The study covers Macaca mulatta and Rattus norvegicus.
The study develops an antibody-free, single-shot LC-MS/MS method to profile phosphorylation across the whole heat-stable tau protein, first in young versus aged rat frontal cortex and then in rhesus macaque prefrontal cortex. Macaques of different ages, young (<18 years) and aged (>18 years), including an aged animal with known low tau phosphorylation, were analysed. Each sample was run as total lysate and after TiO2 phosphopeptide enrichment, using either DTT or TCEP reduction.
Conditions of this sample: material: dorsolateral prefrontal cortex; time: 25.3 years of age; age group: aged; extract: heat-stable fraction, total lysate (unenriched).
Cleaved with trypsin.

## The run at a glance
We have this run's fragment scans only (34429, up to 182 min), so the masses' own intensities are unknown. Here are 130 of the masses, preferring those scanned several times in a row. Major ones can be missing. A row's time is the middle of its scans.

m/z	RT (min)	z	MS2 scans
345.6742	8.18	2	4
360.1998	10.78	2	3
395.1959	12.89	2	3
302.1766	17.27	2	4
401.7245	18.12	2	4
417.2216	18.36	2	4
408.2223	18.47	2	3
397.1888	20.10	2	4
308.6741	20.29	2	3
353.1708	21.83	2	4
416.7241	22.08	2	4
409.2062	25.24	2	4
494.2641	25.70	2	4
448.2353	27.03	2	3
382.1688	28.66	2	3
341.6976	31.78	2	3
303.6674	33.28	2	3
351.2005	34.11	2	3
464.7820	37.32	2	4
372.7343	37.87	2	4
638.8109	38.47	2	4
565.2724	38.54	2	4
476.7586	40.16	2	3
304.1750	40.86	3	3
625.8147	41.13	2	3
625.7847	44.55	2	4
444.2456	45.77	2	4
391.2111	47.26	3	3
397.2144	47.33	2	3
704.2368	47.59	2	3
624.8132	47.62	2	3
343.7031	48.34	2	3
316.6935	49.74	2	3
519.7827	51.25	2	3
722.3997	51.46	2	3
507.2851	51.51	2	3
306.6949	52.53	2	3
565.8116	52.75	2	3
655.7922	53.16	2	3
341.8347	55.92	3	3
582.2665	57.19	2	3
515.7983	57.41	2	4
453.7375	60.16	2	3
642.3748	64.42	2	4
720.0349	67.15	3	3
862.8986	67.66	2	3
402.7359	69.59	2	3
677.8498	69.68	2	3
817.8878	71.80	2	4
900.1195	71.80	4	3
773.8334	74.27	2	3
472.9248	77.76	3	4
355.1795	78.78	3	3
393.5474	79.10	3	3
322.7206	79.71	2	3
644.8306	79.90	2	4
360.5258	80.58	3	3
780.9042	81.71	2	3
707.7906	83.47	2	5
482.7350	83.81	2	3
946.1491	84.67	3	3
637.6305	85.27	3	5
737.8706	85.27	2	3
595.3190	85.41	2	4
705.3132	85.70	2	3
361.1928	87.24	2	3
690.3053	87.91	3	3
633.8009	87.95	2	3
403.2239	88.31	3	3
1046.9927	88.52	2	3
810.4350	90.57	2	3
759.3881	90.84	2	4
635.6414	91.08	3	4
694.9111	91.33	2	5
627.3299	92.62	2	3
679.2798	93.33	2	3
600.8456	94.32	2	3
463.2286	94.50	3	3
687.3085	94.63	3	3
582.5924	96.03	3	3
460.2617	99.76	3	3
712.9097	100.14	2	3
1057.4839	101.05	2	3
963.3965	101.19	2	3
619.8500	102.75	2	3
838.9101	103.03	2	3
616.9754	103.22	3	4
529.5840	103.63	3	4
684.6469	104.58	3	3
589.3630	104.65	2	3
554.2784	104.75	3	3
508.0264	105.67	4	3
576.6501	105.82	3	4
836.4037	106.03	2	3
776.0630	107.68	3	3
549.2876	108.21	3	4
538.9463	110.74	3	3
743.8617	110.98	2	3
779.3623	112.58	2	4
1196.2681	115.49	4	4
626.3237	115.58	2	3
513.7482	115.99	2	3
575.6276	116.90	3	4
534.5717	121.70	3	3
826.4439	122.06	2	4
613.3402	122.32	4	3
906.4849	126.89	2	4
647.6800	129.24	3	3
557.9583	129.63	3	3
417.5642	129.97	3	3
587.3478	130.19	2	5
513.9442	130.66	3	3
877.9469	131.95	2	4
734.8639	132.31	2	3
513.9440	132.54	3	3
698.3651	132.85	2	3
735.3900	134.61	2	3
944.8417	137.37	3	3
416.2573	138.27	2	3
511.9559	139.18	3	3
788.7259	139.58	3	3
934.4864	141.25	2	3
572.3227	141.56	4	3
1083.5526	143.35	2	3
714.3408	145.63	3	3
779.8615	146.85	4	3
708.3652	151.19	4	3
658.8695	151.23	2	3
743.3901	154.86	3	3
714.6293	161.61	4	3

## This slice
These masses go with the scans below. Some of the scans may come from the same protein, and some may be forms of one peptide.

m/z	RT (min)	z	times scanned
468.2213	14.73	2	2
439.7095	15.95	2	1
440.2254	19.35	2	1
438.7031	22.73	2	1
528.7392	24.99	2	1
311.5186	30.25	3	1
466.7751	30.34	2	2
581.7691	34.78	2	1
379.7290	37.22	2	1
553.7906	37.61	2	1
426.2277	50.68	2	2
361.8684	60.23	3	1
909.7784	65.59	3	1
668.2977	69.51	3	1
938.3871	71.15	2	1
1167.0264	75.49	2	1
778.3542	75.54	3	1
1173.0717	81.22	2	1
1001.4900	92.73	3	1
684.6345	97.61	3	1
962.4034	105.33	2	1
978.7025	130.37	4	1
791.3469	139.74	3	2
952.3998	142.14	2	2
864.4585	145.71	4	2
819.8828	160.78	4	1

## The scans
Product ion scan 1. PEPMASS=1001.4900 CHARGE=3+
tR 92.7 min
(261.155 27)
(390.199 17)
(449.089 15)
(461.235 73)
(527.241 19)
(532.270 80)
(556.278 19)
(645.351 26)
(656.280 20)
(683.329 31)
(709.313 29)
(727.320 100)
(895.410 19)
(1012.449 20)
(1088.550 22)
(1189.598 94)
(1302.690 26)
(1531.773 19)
Proposed peptide: TPEAQEAPATQASSTTQLTDTQVLAAENK via the M+1 peak, 0.85
Identified fragments: y2 at 261.155 | y3 at 390.199 | y4 at 461.235 | b5 at 527.241 | y5 at 532.270 | y6 at 645.351 | b6 at 656.280 | b7-18 at 709.313 | b7 at 727.320 | b9 at 895.410 | y10 at 1088.550 | y11 at 1189.598 | y12 at 1302.690 | y14 at 1531.773

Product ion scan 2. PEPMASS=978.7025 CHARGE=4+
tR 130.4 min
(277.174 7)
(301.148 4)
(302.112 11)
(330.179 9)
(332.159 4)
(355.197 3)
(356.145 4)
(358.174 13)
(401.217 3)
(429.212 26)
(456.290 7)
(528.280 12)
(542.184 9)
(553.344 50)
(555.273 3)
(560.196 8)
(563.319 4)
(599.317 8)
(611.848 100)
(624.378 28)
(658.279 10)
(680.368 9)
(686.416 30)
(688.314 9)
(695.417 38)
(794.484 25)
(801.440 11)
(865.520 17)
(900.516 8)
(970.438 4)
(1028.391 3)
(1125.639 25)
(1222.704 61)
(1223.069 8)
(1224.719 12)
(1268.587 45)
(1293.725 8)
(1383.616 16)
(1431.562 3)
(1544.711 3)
Proposed peptide: EEWDPEEEEGGYHGDEGATGTITQAPPYAVAAPPLAR via the M+1 peak, 0.90
Identified fragments: y5(2+) at 277.174 | internal TQA at 301.148 | internal WD at 302.112 | internal PYA at 332.159 | internal PEE at 356.145 | internal PPY at 358.174 | internal APPY at 429.212 | y4 at 456.290 | internal PPYAV at 528.280 | b4-18 at 542.184 | y5 at 553.344 | b4 at 560.196 | y11(2+) at 563.319 | internal PPYAVA at 599.317 | y12(2+) at 611.848 | y6 at 624.378 | y7 at 695.417 | y8 at 794.484 | y9 at 865.520 | y11 at 1125.639 | y13 at 1293.725

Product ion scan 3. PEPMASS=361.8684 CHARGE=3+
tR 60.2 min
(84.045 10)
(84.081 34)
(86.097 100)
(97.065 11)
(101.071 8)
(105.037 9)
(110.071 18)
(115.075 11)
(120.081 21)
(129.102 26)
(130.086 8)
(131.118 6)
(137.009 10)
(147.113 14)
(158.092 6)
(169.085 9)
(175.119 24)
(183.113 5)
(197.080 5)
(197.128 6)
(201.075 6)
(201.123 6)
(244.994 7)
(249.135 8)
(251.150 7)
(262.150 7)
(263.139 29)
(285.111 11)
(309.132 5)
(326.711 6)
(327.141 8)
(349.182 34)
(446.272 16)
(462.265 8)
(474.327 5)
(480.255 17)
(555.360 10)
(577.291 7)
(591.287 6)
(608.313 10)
Proposed peptide: KHLQDLSSR, 0.99
Identified fragments: imm(Q-17) at 84.045 | imm(K-17) at 84.081 | imm(L/I) at 86.097 | imm(Q) at 101.071 | imm(H) at 110.071 | y1-17 at 158.092 | y1 at 175.119 | b2-17 at 249.135 | y2 at 262.150 | y3 at 349.182 | y4 at 462.265 | y5 at 577.291

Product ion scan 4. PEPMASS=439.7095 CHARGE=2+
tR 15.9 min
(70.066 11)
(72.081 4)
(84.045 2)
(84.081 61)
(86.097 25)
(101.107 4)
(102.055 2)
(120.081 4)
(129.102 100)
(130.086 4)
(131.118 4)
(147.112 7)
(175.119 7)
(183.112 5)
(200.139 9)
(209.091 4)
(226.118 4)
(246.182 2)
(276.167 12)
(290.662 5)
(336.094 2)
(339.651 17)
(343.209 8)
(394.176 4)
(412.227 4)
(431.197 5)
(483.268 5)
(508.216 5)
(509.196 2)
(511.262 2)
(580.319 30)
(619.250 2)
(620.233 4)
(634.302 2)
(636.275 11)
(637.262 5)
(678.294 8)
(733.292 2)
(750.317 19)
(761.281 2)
Proposed peptide: KNQCETR, 0.99
Identified fragments: imm(E-18) at 84.045 | imm(K-17) at 84.081 | a1 at 101.107 | imm(E) at 102.055 | y1 at 175.119 | b2-17 at 226.118 | y2 at 276.167 | a3 at 343.209 | precursor-17(2+) at 431.197 | y4 at 508.216 | y5-17 at 619.250 | y5 at 636.275 | y6-17 at 733.292 | y6 at 750.317

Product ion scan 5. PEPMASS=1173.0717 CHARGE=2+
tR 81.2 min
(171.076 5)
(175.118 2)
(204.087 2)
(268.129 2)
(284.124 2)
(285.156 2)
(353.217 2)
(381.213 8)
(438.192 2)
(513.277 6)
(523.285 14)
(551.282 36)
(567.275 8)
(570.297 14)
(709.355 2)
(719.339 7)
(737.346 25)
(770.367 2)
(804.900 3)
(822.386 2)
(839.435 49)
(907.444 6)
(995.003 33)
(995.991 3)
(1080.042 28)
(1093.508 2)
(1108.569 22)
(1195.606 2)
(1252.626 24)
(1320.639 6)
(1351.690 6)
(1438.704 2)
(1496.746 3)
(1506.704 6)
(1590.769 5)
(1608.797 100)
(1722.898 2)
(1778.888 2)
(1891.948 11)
Proposed peptide: GEP[Oxidation]GPP[Oxidation]GLP[Oxidation]GSVGSP[Oxidation]GVP[Oxidation]GVGPP[Oxidation]GAR, 0.70
Identified fragments: internal P[Oxidation]G at 171.076 | y1 at 175.118 | internal P[Oxidation]GP at 268.129 | internal PP[Oxidation]GL at 381.213 | y5 at 513.277 | internal P[Oxidation]GPP[Oxidation]GL at 551.282 | y6 at 570.297 | y8-17 at 709.355 | b8-18 at 719.339 | b8 at 737.346 | y18(2+) at 804.900 | y9 at 839.435 | y22(2+) at 995.003 | y24(2+) at 1080.042 | b12 at 1093.508 | y12 at 1108.569 | y13 at 1195.606 | y14 at 1252.626 | y15 at 1351.690 | b17 at 1506.704 | y18-18 at 1590.769 | y18 at 1608.797 | y20 at 1778.888 | y21 at 1891.948

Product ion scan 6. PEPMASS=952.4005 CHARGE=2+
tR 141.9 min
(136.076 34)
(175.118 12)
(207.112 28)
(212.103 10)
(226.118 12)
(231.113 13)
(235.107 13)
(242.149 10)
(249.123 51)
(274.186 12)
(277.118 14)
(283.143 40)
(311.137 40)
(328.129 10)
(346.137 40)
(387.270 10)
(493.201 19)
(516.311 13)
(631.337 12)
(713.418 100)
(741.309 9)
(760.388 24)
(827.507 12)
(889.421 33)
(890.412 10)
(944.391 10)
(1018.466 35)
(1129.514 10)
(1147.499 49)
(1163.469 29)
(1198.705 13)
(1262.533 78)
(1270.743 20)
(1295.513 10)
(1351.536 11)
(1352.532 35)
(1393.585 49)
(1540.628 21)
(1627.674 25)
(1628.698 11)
Proposed peptide: EFSFMDEEEEDEIRV, 0.99
Identified fragments: internal FS-28 at 207.112 | internal FS at 235.107 | a2 at 249.123 | y2 at 274.186 | b2 at 277.118 | b3-18 at 346.137 | y3 at 387.270 | y4 at 516.311 | y5 at 631.337 | y6 at 760.388 | y7 at 889.421 | y8 at 1018.466 | y9 at 1147.499 | y10 at 1262.533 | y11 at 1393.585 | y12 at 1540.628 | y13 at 1627.674

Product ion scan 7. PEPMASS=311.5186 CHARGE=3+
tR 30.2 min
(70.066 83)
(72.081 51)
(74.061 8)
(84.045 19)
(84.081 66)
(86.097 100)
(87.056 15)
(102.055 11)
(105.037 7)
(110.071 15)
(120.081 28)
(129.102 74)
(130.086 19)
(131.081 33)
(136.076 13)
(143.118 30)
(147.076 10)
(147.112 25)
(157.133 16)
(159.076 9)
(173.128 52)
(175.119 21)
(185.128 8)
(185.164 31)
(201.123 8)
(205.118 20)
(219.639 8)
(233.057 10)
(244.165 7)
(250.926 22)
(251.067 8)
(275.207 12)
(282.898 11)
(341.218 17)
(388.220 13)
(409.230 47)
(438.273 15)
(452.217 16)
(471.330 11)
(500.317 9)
Proposed peptide: SLSSSPVKK, 0.99
Identified fragments: imm(P) at 70.066 | imm(V) at 72.081 | y1(2+) at 74.061 | imm(K-17) at 84.081 | imm(L/I) at 86.097 | y1-18 at 129.102 | y1-17 at 130.086 | y1 at 147.112 | a2 at 173.128 | b2 at 201.123 | y2 at 275.207 | y4 at 471.330

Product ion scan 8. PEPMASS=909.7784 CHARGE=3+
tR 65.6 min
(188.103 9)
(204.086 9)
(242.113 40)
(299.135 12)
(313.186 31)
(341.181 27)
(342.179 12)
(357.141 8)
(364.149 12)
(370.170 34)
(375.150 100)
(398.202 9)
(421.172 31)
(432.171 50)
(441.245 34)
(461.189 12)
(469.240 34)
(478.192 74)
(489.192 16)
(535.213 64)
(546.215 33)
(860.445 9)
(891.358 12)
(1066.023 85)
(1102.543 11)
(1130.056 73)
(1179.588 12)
Proposed peptide: unidentified

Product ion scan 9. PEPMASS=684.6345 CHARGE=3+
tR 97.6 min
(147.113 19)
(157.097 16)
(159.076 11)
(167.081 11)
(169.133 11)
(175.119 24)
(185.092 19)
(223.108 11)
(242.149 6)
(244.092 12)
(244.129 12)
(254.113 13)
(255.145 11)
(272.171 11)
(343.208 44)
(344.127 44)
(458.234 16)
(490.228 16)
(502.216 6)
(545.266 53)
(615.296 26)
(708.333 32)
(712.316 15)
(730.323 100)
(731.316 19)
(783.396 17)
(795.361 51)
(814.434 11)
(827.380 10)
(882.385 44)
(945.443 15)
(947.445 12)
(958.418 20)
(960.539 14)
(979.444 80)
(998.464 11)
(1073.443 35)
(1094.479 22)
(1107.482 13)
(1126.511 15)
Proposed peptide: KDEELDPMDPSSYSDAPR, 0.99
Identified fragments: internal PS-28 at 157.097 | internal PS-18 at 167.081 | y1 at 175.119 | internal PS at 185.092 | b2 at 244.129 | y2-17 at 255.145 | y2 at 272.171 | y3 at 343.208 | internal DPM at 344.127 | y4 at 458.234 | y9(2+) at 490.228 | b4 at 502.216 | y5 at 545.266 | b5 at 615.296 | y6 at 708.333 | b6-18 at 712.316 | b6 at 730.323 | y7 at 795.361 | b7 at 827.380 | y8 at 882.385 | b8 at 958.418 | y9 at 979.444 | b9 at 1073.443 | y10 at 1094.479

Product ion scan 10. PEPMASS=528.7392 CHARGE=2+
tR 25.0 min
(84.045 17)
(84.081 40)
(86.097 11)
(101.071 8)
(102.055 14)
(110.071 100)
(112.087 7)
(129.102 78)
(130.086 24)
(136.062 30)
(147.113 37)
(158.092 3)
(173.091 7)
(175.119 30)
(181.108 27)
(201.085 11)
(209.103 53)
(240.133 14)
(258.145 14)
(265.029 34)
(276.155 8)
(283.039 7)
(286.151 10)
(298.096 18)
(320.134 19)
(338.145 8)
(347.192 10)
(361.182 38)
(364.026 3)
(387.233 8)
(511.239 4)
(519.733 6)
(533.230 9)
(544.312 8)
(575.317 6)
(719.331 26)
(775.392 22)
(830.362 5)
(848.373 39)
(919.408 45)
Proposed peptide: HAESVGDGER, 0.99
Identified fragments: imm(E-18) at 84.045 | imm(E) at 102.055 | imm(H) at 110.071 | imm(R-17) at 112.087 | y1-17 at 158.092 | internal AE-28 at 173.091 | y1 at 175.119 | a2 at 181.108 | internal AE at 201.085 | b2 at 209.103 | y2-18 at 286.151 | b3-18 at 320.134 | b3 at 338.145 | y3 at 361.182 | precursor-18(2+) at 519.733 | y5 at 533.230 | y7 at 719.331 | y8-18 at 830.362 | y8 at 848.373 | y9 at 919.408

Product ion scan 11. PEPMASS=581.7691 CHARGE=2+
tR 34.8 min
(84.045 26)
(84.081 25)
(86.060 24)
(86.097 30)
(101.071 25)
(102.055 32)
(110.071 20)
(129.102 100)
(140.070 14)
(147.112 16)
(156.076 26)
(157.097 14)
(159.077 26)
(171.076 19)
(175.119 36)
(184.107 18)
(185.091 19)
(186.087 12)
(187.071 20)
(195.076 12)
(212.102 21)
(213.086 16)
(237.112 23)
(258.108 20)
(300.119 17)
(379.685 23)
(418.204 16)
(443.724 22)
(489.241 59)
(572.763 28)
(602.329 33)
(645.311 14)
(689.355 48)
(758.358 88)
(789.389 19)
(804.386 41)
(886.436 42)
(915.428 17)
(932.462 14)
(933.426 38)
Proposed peptide: QTEDSLANER, 0.99
Identified fragments: imm(E-18) at 84.045 | imm(L/I) at 86.097 | a1 at 101.071 | imm(E) at 102.055 | y1 at 175.119 | b2-18 at 212.102 | b2-17 at 213.086 | y3 at 418.204 | y4 at 489.241 | precursor-18(2+) at 572.763 | y5 at 602.329 | y6 at 689.355 | y7 at 804.386 | y8 at 933.426

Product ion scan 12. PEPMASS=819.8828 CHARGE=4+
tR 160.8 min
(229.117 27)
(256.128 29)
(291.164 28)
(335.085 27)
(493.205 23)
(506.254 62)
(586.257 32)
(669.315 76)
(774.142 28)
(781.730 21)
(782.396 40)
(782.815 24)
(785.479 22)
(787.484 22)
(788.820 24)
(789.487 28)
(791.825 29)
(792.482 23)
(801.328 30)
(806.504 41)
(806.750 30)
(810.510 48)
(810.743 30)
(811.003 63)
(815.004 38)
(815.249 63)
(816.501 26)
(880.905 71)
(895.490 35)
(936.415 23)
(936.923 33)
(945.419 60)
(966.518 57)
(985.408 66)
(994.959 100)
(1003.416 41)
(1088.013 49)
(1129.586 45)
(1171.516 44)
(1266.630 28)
Proposed peptide: SPHWGSTYSVSVVETDYDHYALLYSQGSK, 0.90
Identified fragments: internal VE at 229.117 | y3 at 291.164 | b9-18(2+) at 493.205 | y5 at 506.254 | b11-18(2+) at 586.257 | y6 at 669.315 | y7 at 782.396 | y15(2+) at 880.905 | y8 at 895.490 | y16-18(2+) at 936.415 | y16-17(2+) at 936.923 | y16(2+) at 945.419 | y9 at 966.518 | b9-18 at 985.408 | y17(2+) at 994.959 | b9 at 1003.416 | y19(2+) at 1088.013 | y10 at 1129.586 | b11-18 at 1171.516 | y11 at 1266.630

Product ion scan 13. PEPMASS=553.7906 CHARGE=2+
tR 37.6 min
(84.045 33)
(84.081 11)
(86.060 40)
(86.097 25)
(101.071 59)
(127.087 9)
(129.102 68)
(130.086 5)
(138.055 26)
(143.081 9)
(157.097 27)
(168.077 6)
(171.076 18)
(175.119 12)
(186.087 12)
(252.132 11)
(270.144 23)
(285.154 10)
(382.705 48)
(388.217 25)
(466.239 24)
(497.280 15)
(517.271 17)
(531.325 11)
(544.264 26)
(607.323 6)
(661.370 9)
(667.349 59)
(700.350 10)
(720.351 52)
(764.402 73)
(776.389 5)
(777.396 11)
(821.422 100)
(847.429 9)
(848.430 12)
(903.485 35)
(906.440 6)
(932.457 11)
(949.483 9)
Proposed peptide: no reliable match

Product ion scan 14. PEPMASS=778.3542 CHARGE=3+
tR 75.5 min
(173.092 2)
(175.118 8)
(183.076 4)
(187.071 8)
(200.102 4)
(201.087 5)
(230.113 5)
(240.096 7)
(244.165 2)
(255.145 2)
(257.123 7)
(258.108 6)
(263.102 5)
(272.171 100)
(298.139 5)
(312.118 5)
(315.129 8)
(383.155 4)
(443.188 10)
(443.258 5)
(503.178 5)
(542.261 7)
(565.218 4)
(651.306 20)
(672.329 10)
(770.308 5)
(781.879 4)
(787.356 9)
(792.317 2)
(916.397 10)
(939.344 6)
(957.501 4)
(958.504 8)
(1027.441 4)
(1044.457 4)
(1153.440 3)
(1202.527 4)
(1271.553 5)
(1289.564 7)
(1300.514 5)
Proposed peptide: DAQQVTSNSLSGTQEDGLDDPR, 0.99
Identified fragments: y1 at 175.118 | b2 at 187.071 | internal AQ at 200.102 | internal TQ at 230.113 | internal QE-18 at 240.096 | y2-17 at 255.145 | internal QQ at 257.123 | internal QE at 258.108 | y2 at 272.171 | b3 at 315.129 | b4 at 443.188 | b5 at 542.261 | y6 at 672.329 | y7 at 787.356 | y8 at 916.397 | y9 at 1044.457 | y11 at 1202.527 | y12-18 at 1271.553 | y12 at 1289.564

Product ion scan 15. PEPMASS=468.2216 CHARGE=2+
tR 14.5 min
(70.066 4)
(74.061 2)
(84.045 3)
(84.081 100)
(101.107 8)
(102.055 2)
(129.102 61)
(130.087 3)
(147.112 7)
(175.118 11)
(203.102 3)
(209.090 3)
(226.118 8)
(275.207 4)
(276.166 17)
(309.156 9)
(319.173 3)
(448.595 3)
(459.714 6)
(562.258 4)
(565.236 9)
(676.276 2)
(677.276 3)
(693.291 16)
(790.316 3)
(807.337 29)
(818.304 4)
Compared with scan 4, this peptide measures about 57.02 Da heavier. Shared peaks include that scan's y1 and y2. Moved by the same mass: scan 4's y4 to 565.236, y5 to 693.291, y6 to 807.337.
Proposed peptide: KNQC[Carbamidomethyl]ETR, 0.99
Identified fragments: imm(T) at 74.061 | imm(E-18) at 84.045 | imm(K-17) at 84.081 | a1 at 101.107 | imm(E) at 102.055 | y1 at 175.118 | b2-17 at 226.118 | y2 at 276.166 | y4 at 565.236 | y5-17 at 676.276 | y5 at 693.291 | y6-17 at 790.316 | y6 at 807.337

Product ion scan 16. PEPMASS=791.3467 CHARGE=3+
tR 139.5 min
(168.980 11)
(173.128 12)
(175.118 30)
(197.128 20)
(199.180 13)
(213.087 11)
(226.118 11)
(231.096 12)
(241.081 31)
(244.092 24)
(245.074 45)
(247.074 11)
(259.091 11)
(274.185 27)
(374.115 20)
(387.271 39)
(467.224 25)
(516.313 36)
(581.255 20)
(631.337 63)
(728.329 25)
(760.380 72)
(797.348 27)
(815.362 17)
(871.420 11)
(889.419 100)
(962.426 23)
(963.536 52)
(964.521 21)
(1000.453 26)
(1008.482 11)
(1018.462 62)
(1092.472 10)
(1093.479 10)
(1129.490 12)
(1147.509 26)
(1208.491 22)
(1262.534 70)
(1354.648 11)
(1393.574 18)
Relative to scan 6, the neutral mass is about 468.23 Da heavier. The peaks in common include scan 6's y4, y5, y6, y7, y8, y9, y10 and y11.
Proposed peptide: QPDKEFSFMDEEEEDEIRV, 0.99
Identified fragments: internal PD at 213.087 | b2 at 226.118 | internal EE-28 at 231.096 | internal EE-18 at 241.081 | internal DE at 245.074 | internal MD at 247.074 | internal EE at 259.091 | y2 at 274.185 | internal DEE at 374.115 | y3 at 387.271 | y4 at 516.313 | b5-17 at 581.255 | y5 at 631.337 | b6-17 at 728.329 | y6 at 760.380 | b7-17 at 815.362 | y7-18 at 871.420 | y7 at 889.419 | b8-17 at 962.426 | y8-18 at 1000.453 | y8 at 1018.462 | b9-18 at 1092.472 | b9-18 isotope at 1093.479 | y9-18 at 1129.490 | y9 at 1147.509 | b10-17 at 1208.491 | y10 at 1262.534 | y11 at 1393.574

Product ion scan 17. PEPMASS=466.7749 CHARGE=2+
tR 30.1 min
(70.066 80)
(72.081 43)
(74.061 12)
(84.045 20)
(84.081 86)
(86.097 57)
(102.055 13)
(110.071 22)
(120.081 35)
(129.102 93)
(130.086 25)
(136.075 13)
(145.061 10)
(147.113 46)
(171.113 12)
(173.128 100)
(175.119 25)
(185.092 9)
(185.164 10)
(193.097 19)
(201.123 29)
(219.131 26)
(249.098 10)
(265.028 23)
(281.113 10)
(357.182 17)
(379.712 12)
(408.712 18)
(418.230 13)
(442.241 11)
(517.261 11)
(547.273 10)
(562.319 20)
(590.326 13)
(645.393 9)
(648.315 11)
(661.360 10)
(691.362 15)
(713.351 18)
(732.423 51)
Proposed peptide: SLSSSPVKK, 0.90
Identified fragments: imm(P) at 70.066 | imm(V) at 72.081 | imm(K-17) at 84.081 | imm(L/I) at 86.097 | y1-18 at 129.102 | y1-17 at 130.086 | y1 at 147.113 | a2 at 173.128 | internal SP at 185.092 | b2 at 201.123 | b4-18 at 357.182 | y6 at 645.393 | y7 at 732.423

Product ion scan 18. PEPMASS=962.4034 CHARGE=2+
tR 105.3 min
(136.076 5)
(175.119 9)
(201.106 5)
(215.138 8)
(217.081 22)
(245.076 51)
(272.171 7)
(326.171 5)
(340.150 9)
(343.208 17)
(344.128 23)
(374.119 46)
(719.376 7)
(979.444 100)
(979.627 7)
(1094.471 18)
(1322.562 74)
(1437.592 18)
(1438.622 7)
Relative to scan 9, this peptide measures about 128.09 Da lighter. The peaks in common include that scan's y1, y2, y3, y9 and y10. Moved by the same mass: that scan's b4 to 374.119 (b3 here).
Proposed peptide: DEELDPMDPSSYSDAPR, 0.99
Identified fragments: imm(Y) at 136.076 | y1 at 175.119 | a2 at 217.081 | b2 at 245.076 | y2 at 272.171 | internal LDP at 326.171 | y3 at 343.208 | internal DPM at 344.128 | b3 at 374.119 | y9 at 979.444 | y10 at 1094.471 | y12 at 1322.562 | y13 at 1437.592

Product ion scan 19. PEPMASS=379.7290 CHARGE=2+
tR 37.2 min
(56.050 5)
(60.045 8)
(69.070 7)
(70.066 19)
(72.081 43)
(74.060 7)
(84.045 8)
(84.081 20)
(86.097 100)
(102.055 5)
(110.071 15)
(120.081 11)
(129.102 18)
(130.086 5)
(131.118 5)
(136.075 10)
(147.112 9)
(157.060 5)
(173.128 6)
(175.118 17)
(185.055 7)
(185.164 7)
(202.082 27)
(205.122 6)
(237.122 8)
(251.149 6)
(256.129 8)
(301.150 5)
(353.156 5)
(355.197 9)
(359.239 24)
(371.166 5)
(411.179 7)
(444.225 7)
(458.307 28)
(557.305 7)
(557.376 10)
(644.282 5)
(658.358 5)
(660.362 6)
Proposed peptide: SNVVIAR, 0.90
Identified fragments: a1 at 60.045 | imm(V) at 72.081 | imm(L/I) at 86.097 | y1 at 175.118 | b2-17 at 185.055 | b2 at 202.082 | b3 at 301.150 | y3 at 359.239 | y4 at 458.307 | y5 at 557.376

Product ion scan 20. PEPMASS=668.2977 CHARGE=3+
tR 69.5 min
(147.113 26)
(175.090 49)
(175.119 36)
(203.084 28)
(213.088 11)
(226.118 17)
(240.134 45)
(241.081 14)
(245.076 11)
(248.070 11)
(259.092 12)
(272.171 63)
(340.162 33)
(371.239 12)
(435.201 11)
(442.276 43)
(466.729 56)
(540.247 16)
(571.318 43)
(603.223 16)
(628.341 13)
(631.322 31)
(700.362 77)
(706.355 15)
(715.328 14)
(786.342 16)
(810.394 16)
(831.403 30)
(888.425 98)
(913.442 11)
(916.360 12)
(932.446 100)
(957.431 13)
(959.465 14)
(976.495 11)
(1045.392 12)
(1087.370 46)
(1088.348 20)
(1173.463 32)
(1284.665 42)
Proposed peptide: KANGGEGGDEEAGMEEAVPR, 0.99
Identified fragments: y1 at 175.119 | y2 at 272.171 | y3 at 371.239 | y4 at 442.276 | b6-17 at 540.247 | y5 at 571.318 | y6 at 700.362 | b9 at 786.342 | y7 at 831.403 | y8 at 888.425 | y9 at 959.465

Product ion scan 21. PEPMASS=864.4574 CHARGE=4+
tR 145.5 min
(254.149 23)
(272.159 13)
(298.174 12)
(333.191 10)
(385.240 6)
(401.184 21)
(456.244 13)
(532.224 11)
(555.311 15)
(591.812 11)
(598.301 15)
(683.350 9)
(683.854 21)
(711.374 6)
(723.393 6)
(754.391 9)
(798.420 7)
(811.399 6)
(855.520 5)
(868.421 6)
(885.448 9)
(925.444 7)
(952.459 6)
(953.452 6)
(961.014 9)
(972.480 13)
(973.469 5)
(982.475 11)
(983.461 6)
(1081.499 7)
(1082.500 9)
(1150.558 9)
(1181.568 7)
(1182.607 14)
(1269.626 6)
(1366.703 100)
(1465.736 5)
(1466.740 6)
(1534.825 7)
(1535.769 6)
Proposed peptide: ASLLPKPGTMAAGGGGPAPLSSAVPSPLSSSLGTAGHR, 0.90
Identified fragments: b3-18 at 254.149 | b3 at 272.159 | internal PLS at 298.174 | b4 at 385.240 | y14(3+) at 456.244 | internal PLSSAV at 555.311 | y12(2+) at 591.812 | y6 at 598.301 | b16(2+) at 683.854 | y7 at 711.374 | b17-18(2+) at 723.393 | y8 at 798.420 | y9-17 at 868.421 | y9 at 885.448 | y20(2+) at 961.014 | y10 at 972.480 | y26-17(2+) at 1150.558 | y12 at 1182.607 | y13 at 1269.626 | b16 at 1366.703 | b18 at 1534.825 | y34(2+) at 1535.769

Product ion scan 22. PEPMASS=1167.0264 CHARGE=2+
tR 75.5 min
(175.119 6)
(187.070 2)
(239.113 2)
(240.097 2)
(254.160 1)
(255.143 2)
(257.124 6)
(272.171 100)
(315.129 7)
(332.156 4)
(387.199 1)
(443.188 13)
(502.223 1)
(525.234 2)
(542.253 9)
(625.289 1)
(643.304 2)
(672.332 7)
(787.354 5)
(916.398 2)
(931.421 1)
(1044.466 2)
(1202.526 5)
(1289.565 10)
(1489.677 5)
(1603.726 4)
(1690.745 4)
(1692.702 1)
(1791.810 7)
Same neutral mass as scan 14, at another charge and at about the same time. The peaks in common include scan 14's y1, y2, y6, y7, y8, y9, y11 and y12.
Proposed peptide: DAQQVTSNSLSGTQEDGLDDPR, 0.99
Identified fragments: y1 at 175.119 | b2 at 187.070 | y2-18 at 254.160 | y2-17 at 255.143 | internal QQ at 257.124 | y2 at 272.171 | b3 at 315.129 | y3 at 387.199 | b4 at 443.188 | y4 at 502.223 | b5-17 at 525.234 | b5 at 542.253 | b6-18 at 625.289 | b6 at 643.304 | y6 at 672.332 | y7 at 787.354 | y8 at 916.398 | b9 at 931.421 | y9 at 1044.466 | y11 at 1202.526 | y12 at 1289.565 | y14 at 1489.677 | y15 at 1603.726 | y16 at 1690.745 | y17 at 1791.810

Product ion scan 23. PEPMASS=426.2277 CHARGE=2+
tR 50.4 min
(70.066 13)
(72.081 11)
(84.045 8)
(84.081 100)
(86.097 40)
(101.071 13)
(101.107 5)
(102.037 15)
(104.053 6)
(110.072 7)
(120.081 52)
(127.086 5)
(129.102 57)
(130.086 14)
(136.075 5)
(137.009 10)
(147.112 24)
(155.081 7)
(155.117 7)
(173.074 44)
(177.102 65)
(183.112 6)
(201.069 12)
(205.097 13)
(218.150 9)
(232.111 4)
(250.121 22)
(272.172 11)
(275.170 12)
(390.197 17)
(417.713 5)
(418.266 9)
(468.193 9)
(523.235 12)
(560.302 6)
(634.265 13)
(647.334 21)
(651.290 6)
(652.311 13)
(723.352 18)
Proposed peptide: KAALSMCK, 0.99
Identified fragments: imm(K-17) at 84.081 | imm(L/I) at 86.097 | a1 at 101.107 | imm(M) at 104.053 | y1-18 at 129.102 | y1-17 at 130.086 | y1 at 147.112 | b2-17 at 183.112 | y2-18 at 232.111 | y2 at 250.121 | precursor-17(2+) at 417.713 | y4 at 468.193 | y6 at 652.311 | y7 at 723.352

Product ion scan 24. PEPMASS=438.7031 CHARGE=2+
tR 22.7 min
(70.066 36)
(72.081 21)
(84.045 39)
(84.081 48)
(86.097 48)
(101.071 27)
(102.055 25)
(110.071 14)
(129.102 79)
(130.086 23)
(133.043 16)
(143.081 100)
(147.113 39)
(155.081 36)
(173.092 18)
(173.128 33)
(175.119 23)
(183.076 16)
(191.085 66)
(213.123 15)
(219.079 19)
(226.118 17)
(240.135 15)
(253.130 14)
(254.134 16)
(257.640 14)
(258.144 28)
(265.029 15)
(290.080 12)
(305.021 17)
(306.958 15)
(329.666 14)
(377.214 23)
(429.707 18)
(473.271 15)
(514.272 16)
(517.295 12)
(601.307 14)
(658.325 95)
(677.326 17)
Proposed peptide: SMGSHTTR, 0.99
Identified fragments: imm(H) at 110.071 | y1 at 175.119 | a2 at 191.085 | b2 at 219.079 | y4(2+) at 257.640 | y6(2+) at 329.666 | y3 at 377.214 | y4 at 514.272 | y5 at 601.307 | y6 at 658.325

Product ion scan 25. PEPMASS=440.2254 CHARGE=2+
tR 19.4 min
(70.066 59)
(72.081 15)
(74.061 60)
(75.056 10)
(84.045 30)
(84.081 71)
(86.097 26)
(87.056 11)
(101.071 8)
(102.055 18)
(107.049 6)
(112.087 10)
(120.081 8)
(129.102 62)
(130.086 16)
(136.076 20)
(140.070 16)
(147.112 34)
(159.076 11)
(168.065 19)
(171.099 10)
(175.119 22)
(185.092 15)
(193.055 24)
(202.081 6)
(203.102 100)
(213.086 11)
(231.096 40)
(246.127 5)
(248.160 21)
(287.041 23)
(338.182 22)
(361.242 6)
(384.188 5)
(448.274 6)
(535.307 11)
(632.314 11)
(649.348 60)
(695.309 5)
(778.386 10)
Proposed peptide: TENSSLTK, 0.99
Identified fragments: a1 at 74.061 | imm(E-18) at 84.045 | imm(K-17) at 84.081 | imm(L/I) at 86.097 | imm(N) at 87.056 | imm(E) at 102.055 | y1-18 at 129.102 | y1-17 at 130.086 | y1 at 147.112 | internal NS at 202.081 | a2 at 203.102 | b2-18 at 213.086 | b2 at 231.096 | y2 at 248.160 | y3 at 361.242 | y4 at 448.274 | y5 at 535.307 | y6 at 649.348 | y7 at 778.386

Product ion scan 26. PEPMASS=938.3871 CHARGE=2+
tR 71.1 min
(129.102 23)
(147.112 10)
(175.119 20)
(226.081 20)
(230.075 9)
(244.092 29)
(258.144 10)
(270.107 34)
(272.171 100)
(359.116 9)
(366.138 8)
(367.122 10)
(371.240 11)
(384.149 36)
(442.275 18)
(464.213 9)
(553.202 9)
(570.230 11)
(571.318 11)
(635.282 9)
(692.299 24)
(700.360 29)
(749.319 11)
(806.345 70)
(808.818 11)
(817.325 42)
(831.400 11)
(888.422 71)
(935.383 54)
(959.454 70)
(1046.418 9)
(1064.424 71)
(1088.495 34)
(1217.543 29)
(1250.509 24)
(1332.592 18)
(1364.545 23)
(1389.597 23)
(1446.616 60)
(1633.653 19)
Against scan 20, the neutral mass is about 127.11 Da lighter. Shared peaks include scan 20's y2, y3, y4, y5, y6, y7, y8 and y9.
Proposed peptide: AN[Deamidated]GGEGGDEEAGMEEAVPR, 0.95
Identified fragments: y1 at 175.119 | b3-18 at 226.081 | internal N[Deamidated]GG at 230.075 | b3 at 244.092 | y2 at 272.171 | internal N[Deamidated]GGE at 359.116 | y3 at 371.240 | y4 at 442.275 | y5 at 571.318 | y6 at 700.360 | y7 at 831.400 | y8 at 888.422 | y9 at 959.454 | y10 at 1088.495 | y11 at 1217.543 | y13 at 1389.597 | y14 at 1446.616

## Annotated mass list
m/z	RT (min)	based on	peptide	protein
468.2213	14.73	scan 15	KNQC[Carbamidomethyl]ETR	PTGDS
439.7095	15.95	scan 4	KNQCETR	PTGDS
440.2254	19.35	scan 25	TENSSLTK	KTN1
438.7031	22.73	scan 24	SMGSHTTR	CDC42EP4
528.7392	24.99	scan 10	HAESVGDGER	LRPAP1
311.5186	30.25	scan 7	SLSSSPVKK	CDC42EP4
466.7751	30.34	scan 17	SLSSSPVKK	CDC42EP4
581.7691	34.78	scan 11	QTEDSLANER	KTN1
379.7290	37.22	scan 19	SNVVIAR	KTN1
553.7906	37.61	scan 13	not assigned	-
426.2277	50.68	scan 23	KAALSMCK	PTGDS
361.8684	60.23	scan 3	KHLQDLSSR	LRPAP1
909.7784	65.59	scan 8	not assigned	-
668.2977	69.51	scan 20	KANGGEGGDEEAGMEEAVPR	CDC42EP4
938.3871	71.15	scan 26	AN[Deamidated]GGEGGDEEAGMEEAVPR	CDC42EP4
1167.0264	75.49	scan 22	DAQQVTSNSLSGTQEDGLDDPR	LRPAP1
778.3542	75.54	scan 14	DAQQVTSNSLSGTQEDGLDDPR	LRPAP1
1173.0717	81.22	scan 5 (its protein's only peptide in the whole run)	GEP[Oxidation]GPP[Oxidation]GLP[Oxidation]GSVGSP[Oxidation]GVP[Oxidation]GVGPP[Oxidation]GAR (uncertain)	COL4A1, if the peptide is right (rests on one peptide)
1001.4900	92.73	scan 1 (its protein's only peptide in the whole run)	TPEAQEAPATQASSTTQLTDTQVLAAENK via the M+1 peak	MAGED2 (rests on one peptide)
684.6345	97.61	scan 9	KDEELDPMDPSSYSDAPR	Pqbp1
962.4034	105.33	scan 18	DEELDPMDPSSYSDAPR	Pqbp1
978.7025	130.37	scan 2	EEWDPEEEEGGYHGDEGATGTITQAPPYAVAAPPLAR via the M+1 peak	CDC42EP4
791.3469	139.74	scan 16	QPDKEFSFMDEEEEDEIRV	CDC42EP4
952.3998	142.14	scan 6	EFSFMDEEEEDEIRV	CDC42EP4
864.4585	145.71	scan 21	ASLLPKPGTMAAGGGGPAPLSSAVPSPLSSSLGTAGHR	SH3KBP1
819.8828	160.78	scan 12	SPHWGSTYSVSVVETDYDHYALLYSQGSK	PTGDS

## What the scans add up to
- Scans 2, 6, 7, 16, 17, 20, 24 and 26: 7 peptides of CDC42 effector protein 4 (CDC42EP4, F7F354). These scans cover residues 138-165, 228-264, 298-305 and 338-356 of its 356 residues.
- Scans 3, 10, 14 and 22: 3 peptides of Alpha-2-macroglobulin receptor-associated protein (LRPAP1, A0A5F7ZYE4). These scans cover residues 187-208, 365-374 and 398-406 of its 415 residues.
- Scans 4, 12, 15 and 23: 3 peptides of Prostaglandin-H2 D-isomerase (PTGDS, F7EEW0). These scans cover residues 59-66, 86-92 and 109-137 of its 190 residues.
- Scans 9 and 18: 2 peptides of Polyglutamine-binding protein 1 (Pqbp1, Q6PCT5, Rattus norvegicus). These scans cover residues 195-212 of its 263 residues.
- Scans 11, 19 and 25: 3 peptides of Kinectin 1 (KTN1, A0A1D5R536). These scans cover residues 369-375, 618-627 and 770-777 of its 1357 residues.